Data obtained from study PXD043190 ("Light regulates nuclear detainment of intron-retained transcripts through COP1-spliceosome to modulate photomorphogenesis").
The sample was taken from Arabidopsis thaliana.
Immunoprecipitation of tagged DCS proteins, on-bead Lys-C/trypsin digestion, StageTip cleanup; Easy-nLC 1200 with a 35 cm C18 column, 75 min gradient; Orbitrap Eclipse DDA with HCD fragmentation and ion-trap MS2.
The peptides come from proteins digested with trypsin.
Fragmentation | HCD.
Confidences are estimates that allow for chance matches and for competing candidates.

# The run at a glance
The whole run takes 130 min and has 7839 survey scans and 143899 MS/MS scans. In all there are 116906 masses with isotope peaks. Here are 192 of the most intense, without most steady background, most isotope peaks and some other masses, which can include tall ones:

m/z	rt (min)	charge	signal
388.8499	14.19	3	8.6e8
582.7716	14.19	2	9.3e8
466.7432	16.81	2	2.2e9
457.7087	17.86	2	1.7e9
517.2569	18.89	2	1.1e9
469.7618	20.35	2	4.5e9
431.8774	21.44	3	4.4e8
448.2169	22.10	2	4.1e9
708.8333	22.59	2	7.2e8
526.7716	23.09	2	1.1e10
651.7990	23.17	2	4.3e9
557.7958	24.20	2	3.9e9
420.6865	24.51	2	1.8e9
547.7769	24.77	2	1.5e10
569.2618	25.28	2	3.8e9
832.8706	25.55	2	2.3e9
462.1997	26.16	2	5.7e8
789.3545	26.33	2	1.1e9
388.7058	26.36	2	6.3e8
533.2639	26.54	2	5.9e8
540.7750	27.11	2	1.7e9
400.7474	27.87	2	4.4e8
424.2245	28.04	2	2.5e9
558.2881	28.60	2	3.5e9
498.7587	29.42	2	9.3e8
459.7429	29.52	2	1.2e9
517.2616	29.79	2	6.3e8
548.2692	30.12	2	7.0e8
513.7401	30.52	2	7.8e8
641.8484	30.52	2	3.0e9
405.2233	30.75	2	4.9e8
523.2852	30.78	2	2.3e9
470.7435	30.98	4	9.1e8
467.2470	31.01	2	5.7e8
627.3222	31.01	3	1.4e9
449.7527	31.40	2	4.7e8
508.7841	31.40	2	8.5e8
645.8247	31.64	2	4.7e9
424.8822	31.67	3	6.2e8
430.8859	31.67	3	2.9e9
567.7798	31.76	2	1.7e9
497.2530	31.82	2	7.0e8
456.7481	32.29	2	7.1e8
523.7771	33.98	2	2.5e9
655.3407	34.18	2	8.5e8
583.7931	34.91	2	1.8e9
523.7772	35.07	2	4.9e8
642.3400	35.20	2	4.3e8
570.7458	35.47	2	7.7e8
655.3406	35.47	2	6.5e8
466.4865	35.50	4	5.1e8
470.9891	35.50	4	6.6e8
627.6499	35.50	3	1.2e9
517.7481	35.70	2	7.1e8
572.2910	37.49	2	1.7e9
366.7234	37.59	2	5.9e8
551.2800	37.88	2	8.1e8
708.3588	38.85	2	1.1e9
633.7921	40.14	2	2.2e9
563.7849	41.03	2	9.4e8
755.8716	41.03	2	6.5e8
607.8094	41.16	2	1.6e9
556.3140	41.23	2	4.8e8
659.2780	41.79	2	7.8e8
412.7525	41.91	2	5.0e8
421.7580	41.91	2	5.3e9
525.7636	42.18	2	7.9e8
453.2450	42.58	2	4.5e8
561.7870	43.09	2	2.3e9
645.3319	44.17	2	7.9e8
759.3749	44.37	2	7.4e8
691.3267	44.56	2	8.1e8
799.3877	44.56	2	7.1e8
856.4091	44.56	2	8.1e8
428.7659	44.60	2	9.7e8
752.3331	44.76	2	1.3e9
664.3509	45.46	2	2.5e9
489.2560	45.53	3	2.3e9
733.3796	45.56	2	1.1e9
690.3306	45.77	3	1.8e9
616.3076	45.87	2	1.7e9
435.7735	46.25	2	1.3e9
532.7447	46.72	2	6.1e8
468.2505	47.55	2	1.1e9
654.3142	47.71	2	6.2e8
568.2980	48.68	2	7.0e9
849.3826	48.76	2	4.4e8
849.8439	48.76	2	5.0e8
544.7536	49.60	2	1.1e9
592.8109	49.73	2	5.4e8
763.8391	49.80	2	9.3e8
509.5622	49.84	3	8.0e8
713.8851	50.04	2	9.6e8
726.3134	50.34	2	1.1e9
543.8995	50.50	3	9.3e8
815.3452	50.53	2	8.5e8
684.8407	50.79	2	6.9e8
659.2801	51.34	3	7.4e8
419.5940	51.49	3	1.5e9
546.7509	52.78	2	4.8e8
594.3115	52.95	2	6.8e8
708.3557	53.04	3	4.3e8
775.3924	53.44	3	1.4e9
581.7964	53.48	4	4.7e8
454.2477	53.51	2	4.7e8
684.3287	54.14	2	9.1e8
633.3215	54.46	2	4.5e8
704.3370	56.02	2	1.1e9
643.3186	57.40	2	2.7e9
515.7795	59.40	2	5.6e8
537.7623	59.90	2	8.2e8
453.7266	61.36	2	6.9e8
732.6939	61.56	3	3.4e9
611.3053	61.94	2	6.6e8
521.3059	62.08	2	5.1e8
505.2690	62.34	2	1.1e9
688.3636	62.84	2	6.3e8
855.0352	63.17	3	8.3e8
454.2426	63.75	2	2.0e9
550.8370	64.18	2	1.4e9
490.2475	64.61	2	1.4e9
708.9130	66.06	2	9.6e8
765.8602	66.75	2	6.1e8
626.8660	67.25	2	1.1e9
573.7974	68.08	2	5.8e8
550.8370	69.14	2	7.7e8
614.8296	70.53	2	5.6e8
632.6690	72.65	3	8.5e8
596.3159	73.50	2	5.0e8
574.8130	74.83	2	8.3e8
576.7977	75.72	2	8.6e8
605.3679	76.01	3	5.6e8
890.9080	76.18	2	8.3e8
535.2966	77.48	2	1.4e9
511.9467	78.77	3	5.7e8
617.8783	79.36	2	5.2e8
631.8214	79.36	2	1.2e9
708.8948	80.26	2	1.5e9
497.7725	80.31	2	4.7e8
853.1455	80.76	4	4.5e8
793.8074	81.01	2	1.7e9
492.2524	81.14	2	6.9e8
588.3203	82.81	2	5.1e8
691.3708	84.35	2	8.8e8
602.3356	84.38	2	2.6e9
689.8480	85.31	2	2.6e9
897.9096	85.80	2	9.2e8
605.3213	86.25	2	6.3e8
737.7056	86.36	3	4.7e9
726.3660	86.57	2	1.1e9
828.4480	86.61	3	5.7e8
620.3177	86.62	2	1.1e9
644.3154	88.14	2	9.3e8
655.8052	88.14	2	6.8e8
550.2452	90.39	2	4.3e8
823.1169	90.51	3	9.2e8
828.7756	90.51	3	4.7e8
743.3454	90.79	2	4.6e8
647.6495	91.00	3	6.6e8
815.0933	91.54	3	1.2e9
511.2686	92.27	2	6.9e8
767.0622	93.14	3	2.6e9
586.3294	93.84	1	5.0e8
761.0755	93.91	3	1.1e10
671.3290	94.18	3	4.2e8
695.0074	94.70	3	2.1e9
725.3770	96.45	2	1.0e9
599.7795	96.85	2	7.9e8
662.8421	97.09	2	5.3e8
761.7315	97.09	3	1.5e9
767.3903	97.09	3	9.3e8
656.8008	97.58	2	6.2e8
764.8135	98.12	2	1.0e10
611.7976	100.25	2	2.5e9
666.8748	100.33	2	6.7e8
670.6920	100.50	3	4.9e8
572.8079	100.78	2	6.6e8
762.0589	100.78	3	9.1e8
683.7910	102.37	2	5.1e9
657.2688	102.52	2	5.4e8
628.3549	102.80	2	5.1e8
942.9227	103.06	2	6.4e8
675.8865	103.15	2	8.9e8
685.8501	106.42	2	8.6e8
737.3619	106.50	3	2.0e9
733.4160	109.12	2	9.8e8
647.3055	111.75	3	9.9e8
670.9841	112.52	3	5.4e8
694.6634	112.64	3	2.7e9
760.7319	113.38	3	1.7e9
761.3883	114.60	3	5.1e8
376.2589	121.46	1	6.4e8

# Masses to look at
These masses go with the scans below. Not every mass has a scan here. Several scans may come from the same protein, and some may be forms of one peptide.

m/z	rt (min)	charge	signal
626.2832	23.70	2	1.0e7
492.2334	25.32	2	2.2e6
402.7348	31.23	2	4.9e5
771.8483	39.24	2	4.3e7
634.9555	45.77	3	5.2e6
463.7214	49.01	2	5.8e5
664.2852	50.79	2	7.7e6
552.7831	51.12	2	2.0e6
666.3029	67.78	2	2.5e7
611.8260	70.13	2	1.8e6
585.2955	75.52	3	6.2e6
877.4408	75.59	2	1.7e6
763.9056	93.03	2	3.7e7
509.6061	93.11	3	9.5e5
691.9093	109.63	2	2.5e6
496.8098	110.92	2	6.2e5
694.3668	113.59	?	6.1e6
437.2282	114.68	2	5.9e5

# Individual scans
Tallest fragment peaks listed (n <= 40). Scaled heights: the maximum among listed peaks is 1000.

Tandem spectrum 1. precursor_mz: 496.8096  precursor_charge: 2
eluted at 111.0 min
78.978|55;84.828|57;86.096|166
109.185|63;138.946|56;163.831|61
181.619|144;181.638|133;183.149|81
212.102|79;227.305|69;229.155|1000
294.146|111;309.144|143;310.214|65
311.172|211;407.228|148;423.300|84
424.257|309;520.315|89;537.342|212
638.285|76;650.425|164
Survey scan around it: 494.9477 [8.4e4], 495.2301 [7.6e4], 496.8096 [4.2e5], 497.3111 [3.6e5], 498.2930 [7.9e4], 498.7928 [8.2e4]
Peak identities:
* 86.096 = immonium L/I
* 212.102 = b2
* 229.155 = y2
* 294.146 = b3-NH3
* 310.214 = int PVL
* 311.172 = b3
* 407.228 = b4-NH3
* 423.300 = int PVLL
* 424.257 = b4
* 520.315 = b5-NH3
* 537.342 = b5
* 650.425 = b6
First choice: NPVLLLNPL [confident, 99%]

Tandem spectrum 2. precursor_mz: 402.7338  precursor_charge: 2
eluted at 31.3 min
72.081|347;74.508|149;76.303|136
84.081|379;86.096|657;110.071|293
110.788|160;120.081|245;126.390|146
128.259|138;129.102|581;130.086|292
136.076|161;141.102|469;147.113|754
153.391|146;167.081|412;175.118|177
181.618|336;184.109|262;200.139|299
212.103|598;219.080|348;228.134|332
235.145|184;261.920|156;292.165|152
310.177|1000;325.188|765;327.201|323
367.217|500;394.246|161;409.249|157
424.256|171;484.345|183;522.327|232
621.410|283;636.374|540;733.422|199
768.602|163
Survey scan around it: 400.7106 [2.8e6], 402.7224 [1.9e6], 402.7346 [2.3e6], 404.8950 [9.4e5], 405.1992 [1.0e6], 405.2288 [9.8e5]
Peak identities:
* 72.081 = immonium V
* 84.081 = immonium K-NH3
* 86.096 = immonium L/I
* 129.102 = y1-H2O
* 130.086 = y1-NH3
* 136.076 = immonium Y
* 141.102 = a2
* 147.113 = y1
* 184.109 = int PN-CO
* 200.139 = int NL-CO
* 212.103 = int PN
* 228.134 = int NL
* 292.165 = y2-H2O
* 310.177 = y2
* 325.188 = int PNL
* 327.201 = int NLV
* 367.217 = y6²⁺
* 409.249 = y3
* 424.256 = int PNLV
* 522.327 = y4
* 636.374 = y5
* 733.422 = y6
First choice: APNLVYK [fairly confident, 95%]

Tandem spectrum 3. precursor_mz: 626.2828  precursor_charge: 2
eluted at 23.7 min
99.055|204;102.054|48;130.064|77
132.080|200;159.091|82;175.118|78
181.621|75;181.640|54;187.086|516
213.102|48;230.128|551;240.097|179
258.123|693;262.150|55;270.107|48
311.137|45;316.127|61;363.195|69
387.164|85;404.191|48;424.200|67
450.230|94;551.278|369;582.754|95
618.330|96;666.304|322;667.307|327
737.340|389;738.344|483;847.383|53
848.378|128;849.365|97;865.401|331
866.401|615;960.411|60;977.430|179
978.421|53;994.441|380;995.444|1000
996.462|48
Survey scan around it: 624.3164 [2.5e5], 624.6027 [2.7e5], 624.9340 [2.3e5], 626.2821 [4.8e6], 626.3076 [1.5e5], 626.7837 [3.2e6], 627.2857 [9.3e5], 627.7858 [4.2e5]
Peak identities:
* 102.054 = immonium E
* 159.091 = immonium W
* 175.118 = y1
* 230.128 = a2
* 258.123 = b2
* 262.150 = y2
* 316.127 = int WE
* 363.195 = y3
* 387.164 = b3
* 424.200 = y8-H2O²⁺
* 450.230 = y4
* 551.278 = y5
* 666.304 = y6
* 737.340 = y7
* 847.383 = y8-H2O
* 848.378 = y8-NH3
* 865.401 = y8
* 994.441 = y9
First choice: AWEQADTSTSR [confident, 99%]

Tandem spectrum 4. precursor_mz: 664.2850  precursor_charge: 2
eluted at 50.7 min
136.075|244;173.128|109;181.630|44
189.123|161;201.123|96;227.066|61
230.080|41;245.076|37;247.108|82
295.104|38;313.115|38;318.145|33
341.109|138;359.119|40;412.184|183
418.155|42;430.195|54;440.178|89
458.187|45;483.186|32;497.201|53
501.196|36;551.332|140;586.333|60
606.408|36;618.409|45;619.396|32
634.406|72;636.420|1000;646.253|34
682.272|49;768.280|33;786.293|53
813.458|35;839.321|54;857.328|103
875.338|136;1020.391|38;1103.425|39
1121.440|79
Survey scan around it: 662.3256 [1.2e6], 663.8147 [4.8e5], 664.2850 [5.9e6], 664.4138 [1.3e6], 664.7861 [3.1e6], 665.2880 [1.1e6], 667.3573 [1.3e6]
Peak identities:
* 136.075 = immonium Y
* 189.123 = y2
* 227.066 = b2-H2O
* 245.076 = b2
* 341.109 = b4-H2O
* 359.119 = b4
* 430.195 = a5
* 440.178 = b5-H2O
* 458.187 = b5
* 497.201 = b6-H2O
* 786.293 = b9-H2O
* 857.328 = b10-H2O
* 875.338 = b10
* 1020.391 = b11-H2O
* 1121.440 = b12-H2O
First choice: EDGGVGSDSAYTVA [fairly confident, 90%]

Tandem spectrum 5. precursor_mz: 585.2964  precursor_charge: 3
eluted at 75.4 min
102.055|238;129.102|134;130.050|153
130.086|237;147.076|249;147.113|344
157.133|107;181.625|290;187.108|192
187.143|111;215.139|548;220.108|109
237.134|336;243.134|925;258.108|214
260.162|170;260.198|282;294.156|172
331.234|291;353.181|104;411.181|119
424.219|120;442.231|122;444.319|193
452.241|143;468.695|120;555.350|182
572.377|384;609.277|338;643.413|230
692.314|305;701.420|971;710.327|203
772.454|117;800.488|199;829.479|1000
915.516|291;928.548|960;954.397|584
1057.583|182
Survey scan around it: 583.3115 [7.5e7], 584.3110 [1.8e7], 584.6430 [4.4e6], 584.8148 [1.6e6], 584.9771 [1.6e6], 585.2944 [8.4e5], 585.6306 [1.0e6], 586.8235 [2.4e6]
Peak identities:
* 102.055 = immonium E
* 129.102 = y1-H2O
* 130.086 = y1-NH3
* 147.113 = y1
* 237.134 = b2
* 258.108 = int EQ
* 260.198 = y2
* 294.156 = b3
* 331.234 = y3
* 411.181 = b7-H2O²⁺
* 442.231 = int EQIA
* 444.319 = y4
* 468.695 = b8-H2O²⁺
* 555.350 = y5-NH3
* 572.377 = y5
* 609.277 = b5
* 692.314 = b6-H2O
* 701.420 = y6
* 710.327 = b6
* 800.488 = y7
* 915.516 = y8
* 954.397 = b8
First choice: VHGWETEDVEQIAIK [confident, 99%]

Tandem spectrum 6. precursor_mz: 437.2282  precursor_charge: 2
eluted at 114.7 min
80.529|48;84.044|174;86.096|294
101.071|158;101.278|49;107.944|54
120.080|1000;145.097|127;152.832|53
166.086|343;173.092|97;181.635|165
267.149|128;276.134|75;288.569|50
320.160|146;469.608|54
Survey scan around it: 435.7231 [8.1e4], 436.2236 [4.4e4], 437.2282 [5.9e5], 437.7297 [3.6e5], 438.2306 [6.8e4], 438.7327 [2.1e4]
Peak identities:
* 84.044 = immonium Q-NH3
* 86.096 = immonium L/I
* 101.071 = immonium Q
* 120.080 = immonium F
* 145.097 = a2
* 166.086 = y1
* 173.092 = b2
* 276.134 = int FQ
* 320.160 = b3
First choice: TAFFQLF [leaning, 75%]

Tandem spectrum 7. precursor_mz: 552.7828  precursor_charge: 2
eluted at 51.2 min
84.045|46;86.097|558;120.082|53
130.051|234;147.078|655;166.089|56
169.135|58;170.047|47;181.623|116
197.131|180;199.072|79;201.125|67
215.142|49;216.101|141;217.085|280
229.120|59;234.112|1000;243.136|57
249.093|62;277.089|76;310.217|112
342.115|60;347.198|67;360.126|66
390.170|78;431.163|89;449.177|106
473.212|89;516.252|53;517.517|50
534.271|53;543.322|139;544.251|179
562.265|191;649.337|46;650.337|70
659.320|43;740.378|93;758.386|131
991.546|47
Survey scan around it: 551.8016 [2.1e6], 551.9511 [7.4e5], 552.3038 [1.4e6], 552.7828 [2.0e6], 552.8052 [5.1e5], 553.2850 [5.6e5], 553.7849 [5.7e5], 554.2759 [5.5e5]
Peak identities:
* 84.045 = immonium E-H2O
* 86.097 = immonium L/I
* 130.051 = y1-NH3
* 147.078 = y1
* 169.135 = int PV-CO
* 197.131 = int PV
* 201.125 = int IS
* 215.142 = a2
* 216.101 = y2-H2O
* 217.085 = y2-NH3
* 234.112 = y2
* 243.136 = b2
* 249.093 = int M[Oxidation]T
* 277.089 = int EM[Oxidation]
* 310.217 = int PVI
* 347.198 = y3
* 390.170 = b3
* 449.177 = int EM[Oxidation]TA
* 473.212 = b4-H2O
* 543.322 = y5
* 544.251 = b5-H2O
* 562.265 = b5
* 659.320 = b6
* 740.378 = b7-H2O
* 758.386 = b7
First choice: IEM[Oxidation]TAPVISQ [confident, 99%]

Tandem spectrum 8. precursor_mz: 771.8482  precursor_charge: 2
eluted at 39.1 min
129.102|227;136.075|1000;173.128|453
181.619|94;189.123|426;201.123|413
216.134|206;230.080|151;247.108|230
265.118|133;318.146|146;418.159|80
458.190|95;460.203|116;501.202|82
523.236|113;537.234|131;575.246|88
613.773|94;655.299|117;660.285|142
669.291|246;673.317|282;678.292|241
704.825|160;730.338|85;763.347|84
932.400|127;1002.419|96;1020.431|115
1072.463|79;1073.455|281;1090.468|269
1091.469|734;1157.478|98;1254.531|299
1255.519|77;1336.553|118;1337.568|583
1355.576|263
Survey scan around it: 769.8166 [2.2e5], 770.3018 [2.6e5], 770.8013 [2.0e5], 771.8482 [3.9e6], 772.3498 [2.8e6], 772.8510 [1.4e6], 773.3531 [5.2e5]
Against scan 4, the neutral mass is about 215.13 Da heavier. Shared peaks include scan 4's y2. Shifted by that mass: scan 4's b2 to 460.203 (b4 here), b5 to 673.317 (b7 here), b10 to 1090.468 (b12 here).
Peak identities:
* 136.075 = immonium Y
* 173.128 = int TV-CO
* 189.123 = y2
* 201.123 = int TV
* 216.134 = b2
* 247.108 = int YT-H2O
* 265.118 = int YT
* 458.190 = b10-NH3²⁺
* 460.203 = b4
* 673.317 = b7
* 730.338 = b8
* 932.400 = b10
* 1072.463 = b12-H2O
* 1090.468 = b12
First choice: SKEDGGVGSDSAYTVA [fairly confident, 90%]

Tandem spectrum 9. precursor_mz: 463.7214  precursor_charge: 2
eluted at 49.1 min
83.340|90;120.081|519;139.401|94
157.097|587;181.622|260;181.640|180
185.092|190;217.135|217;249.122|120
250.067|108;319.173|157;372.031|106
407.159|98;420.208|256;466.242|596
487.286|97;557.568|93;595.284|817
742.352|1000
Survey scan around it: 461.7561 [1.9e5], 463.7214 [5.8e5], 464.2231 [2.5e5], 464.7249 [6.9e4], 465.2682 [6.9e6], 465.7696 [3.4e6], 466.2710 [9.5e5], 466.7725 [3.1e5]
Peak identities:
* 120.081 = immonium F
* 157.097 = a2
* 185.092 = b2
* 319.173 = y3
* 420.208 = y7²⁺
* 466.242 = y4
* 595.284 = y5
* 742.352 = y6
First choice: SPFEFSGR [confident, 99%]

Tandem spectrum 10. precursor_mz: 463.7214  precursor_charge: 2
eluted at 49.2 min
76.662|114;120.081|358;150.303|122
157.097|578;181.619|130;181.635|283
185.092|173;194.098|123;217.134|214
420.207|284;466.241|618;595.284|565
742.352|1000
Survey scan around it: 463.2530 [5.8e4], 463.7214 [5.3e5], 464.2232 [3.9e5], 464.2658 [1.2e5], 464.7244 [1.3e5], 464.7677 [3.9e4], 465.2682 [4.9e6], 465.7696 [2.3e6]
The same precursor as scan 9 and at about the same time. The peaks in common include that scan's b2, y4, y5, y6 and y7²⁺.
Peak identities:
* 120.081 = immonium F
* 157.097 = a2
* 185.092 = b2
* 420.207 = y7²⁺
* 466.241 = y4
* 595.284 = y5
* 742.352 = y6
First choice: SPFEFSGR [confident, 99%]

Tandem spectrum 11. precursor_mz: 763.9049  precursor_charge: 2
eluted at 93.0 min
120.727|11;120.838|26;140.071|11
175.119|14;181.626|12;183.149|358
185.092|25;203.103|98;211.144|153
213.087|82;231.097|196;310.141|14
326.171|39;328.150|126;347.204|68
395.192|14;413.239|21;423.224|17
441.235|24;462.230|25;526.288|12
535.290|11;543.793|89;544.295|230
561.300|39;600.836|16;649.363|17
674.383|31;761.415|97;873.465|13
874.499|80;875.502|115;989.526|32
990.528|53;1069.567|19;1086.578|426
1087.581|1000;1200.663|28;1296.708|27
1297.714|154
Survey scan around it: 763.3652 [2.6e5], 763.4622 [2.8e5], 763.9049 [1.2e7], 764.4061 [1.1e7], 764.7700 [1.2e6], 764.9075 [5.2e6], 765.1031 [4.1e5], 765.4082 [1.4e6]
Peak identities:
* 175.119 = y1
* 203.103 = a2
* 213.087 = b2-H2O
* 231.097 = b2
* 310.141 = b3-H2O
* 326.171 = int IPD
* 328.150 = b3
* 347.204 = y3
* 413.239 = a4
* 423.224 = b4-H2O
* 441.235 = b4
* 462.230 = y4
* 526.288 = int PDISL
* 543.793 = y10²⁺
* 561.300 = y5
* 674.383 = y6
* 761.415 = y7
* 874.499 = y8
* 989.526 = y9
* 1086.578 = y10
* 1296.708 = y12
First choice: TEPIPDISLVDATR [confident, 99%]

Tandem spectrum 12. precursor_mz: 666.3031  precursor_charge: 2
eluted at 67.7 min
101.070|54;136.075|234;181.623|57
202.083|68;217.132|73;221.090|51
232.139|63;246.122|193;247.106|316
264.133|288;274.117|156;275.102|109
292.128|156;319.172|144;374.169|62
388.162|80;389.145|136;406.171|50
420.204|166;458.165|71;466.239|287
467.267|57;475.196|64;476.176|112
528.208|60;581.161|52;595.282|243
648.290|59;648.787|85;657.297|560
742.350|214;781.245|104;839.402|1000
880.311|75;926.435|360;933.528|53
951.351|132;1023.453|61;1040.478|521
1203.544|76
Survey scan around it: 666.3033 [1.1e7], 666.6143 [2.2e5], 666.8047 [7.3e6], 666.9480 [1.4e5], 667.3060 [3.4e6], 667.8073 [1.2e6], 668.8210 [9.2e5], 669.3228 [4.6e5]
Compared with scan 9, the neutral mass is about 405.16 Da heavier. Shared peaks include that scan's y3, y4, y5, y6 and y7²⁺.
Peak identities:
* 101.070 = a1
* 136.075 = immonium Y
* 202.083 = int NS
* 232.139 = y2
* 264.133 = a2
* 274.117 = b2-H2O
* 275.102 = b2-NH3
* 292.128 = b2
* 319.172 = y3
* 374.169 = int PFE
* 388.162 = b3-H2O
* 389.145 = b3-NH3
* 406.171 = b3
* 420.204 = y7²⁺
* 466.239 = y4
* 475.196 = b4-H2O
* 476.176 = b4-NH3
* 595.282 = y5
* 657.297 = precursor-H2O²⁺
* 742.350 = y6
* 839.402 = y7
* 926.435 = y8
* 1023.453 = y9-NH3
* 1040.478 = y9
* 1203.544 = y10
First choice: QYNSPFEFSGR [confident, 99%]

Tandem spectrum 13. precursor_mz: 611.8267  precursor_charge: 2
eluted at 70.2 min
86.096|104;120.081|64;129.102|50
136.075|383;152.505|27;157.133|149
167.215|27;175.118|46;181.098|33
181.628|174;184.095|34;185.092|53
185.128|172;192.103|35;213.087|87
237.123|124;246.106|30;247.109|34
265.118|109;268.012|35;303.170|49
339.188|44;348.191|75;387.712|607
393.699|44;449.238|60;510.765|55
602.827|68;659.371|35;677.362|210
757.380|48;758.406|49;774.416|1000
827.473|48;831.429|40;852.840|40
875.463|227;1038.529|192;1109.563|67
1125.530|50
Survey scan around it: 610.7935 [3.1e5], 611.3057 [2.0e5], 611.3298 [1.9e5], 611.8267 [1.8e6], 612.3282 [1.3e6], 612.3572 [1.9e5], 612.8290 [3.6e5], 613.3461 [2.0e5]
Peak identities:
* 86.096 = immonium L/I
* 136.075 = immonium Y
* 157.133 = a2
* 175.118 = y1
* 185.128 = b2
* 237.123 = int YT-CO
* 247.109 = int YT-H2O
* 265.118 = int YT
* 339.188 = y5²⁺
* 348.191 = b3
* 387.712 = y6²⁺
* 449.238 = b4
* 510.765 = y8-H2O²⁺
* 602.827 = precursor-H2O²⁺
* 677.362 = y5
* 757.380 = y6-NH3
* 774.416 = y6
* 875.463 = y7
* 1038.529 = y8
* 1109.563 = y9
First choice: LAYTPPEYLR [confident, 99%]

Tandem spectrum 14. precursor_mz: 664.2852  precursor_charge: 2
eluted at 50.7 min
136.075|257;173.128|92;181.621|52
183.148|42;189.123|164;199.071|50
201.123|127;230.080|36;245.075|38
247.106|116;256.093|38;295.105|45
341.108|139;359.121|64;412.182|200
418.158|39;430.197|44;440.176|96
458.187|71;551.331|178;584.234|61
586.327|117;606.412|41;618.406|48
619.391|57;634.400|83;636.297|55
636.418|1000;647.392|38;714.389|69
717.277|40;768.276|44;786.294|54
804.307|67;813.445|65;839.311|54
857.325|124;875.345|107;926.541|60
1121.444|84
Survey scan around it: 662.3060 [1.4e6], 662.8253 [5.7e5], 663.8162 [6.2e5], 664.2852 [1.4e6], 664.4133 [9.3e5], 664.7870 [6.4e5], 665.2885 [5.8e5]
Same precursor as scan 4 and at about the same time. Recurring here: scan 4's b2, b4, b5, b10 and y2.
Peak identities:
* 136.075 = immonium Y
* 189.123 = y2
* 230.080 = int DGG
* 245.075 = b2
* 341.108 = b4-H2O
* 359.121 = b4
* 430.197 = a5
* 440.176 = b5-H2O
* 458.187 = b5
* 584.234 = b7-H2O
* 717.277 = b8
* 786.294 = b9-H2O
* 804.307 = b9
* 857.325 = b10-H2O
* 875.345 = b10
* 1121.444 = b12-H2O
First choice: EDGGVGSDSAYTVA [confident, 99%]

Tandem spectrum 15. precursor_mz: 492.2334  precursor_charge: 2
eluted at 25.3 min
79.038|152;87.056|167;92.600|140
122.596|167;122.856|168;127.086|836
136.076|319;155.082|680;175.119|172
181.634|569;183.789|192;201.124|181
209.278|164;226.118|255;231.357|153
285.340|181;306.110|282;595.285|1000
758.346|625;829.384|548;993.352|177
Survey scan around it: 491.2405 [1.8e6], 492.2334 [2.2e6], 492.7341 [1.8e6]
Peak identities:
* 127.086 = a2
* 136.076 = immonium Y
* 155.082 = b2
* 175.119 = y1
* 226.118 = b3
* 595.285 = y5
* 758.346 = y6
* 829.384 = y7
First choice: GPAYGEAYR [leaning, 75%]

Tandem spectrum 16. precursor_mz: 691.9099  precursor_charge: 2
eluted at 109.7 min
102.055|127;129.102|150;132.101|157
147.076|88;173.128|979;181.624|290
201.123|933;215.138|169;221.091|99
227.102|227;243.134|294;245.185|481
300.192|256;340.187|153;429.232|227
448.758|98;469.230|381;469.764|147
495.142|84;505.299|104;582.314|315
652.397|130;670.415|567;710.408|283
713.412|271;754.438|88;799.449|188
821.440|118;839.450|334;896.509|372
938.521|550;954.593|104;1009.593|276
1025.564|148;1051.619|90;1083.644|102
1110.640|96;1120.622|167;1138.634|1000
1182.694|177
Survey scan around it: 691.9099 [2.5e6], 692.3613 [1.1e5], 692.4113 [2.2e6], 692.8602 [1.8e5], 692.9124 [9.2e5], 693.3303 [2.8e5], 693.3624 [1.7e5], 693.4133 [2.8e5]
Peak identities:
* 102.055 = immonium E
* 132.101 = y1
* 173.128 = a2
* 201.123 = b2
* 215.138 = int EL-CO
* 227.102 = int PE
* 243.134 = int EL
* 245.185 = y2
* 300.192 = b3
* 340.187 = int LPE
* 429.232 = b4
* 448.758 = b8²⁺
* 469.230 = int PELE
* 505.299 = b9²⁺
* 582.314 = int PELEI
* 652.397 = b6-H2O
* 670.415 = b6
* 713.412 = y6
* 896.509 = b8
* 954.593 = y8
* 1009.593 = b9
* 1083.644 = y9
* 1110.640 = a10
* 1120.622 = b10-H2O
* 1138.634 = b10
* 1182.694 = y10
First choice: SLVEKLPELEIL [confident, 99%]

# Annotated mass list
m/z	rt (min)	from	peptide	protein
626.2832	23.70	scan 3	AWEQADTSTSR	MNJ8.18
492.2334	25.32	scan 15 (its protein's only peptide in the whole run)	GPAYGEAYR (uncertain)	Fe2OG dioxygenase domain-containing protein (A0A178UU40), if the peptide is right (rests on one peptide)
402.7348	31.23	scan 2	APNLVYK	BSK1
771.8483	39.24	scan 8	SKEDGGVGSDSAYTVA	hypothetical protein (A0A178W6J0)
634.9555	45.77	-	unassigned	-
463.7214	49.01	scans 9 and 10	SPFEFSGR	hypothetical protein (A0A178W6J0)
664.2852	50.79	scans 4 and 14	EDGGVGSDSAYTVA	hypothetical protein (A0A178W6J0)
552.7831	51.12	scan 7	IEM[Oxidation]TAPVISQ	hypothetical protein (A0A178W6J0)
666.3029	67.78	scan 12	QYNSPFEFSGR	hypothetical protein (A0A178W6J0)
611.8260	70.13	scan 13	LAYTPPEYLR	BSK1 (or a close relative)
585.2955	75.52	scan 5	VHGWETEDVEQIAIK	ADK2
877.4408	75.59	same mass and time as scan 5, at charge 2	VHGWETEDVEQIAIK	ADK2
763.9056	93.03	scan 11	TEPIPDISLVDATR	hypothetical protein (A0A178W6J0)
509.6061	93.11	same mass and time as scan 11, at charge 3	TEPIPDISLVDATR	hypothetical protein (A0A178W6J0)
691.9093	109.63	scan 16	SLVEKLPELEIL	MNJ8.18
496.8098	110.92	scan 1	NPVLLLNPL	APS4
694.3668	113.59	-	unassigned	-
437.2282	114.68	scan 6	TAFFQLF (uncertain)	hypothetical protein (A0A178W6J0), if the peptide is right

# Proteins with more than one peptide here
- Scans 2 and 13: 2 peptides of Serine/threonine-protein kinase BSK1 (BSK1, Q944A7). These scans cover residues 86-92 and 233-242 of its 512 residues. 1 of the peptides could also come from a close relative.
- Scans 3 and 16: 2 peptides of AT5g37360/MNJ8_150 (MNJ8.18, Q93Z11). These scans cover residues 131-153 of its 309 residues.
- Scans 4, 7, 8, 9, 10, 11, 12 and 14: 6 peptides of hypothetical protein (AXX17_At1g17890, A0A178W6J0). These scans cover residues 72-85, 105-114 and 194-220 of its 232 residues. Scan 6 may belong here too.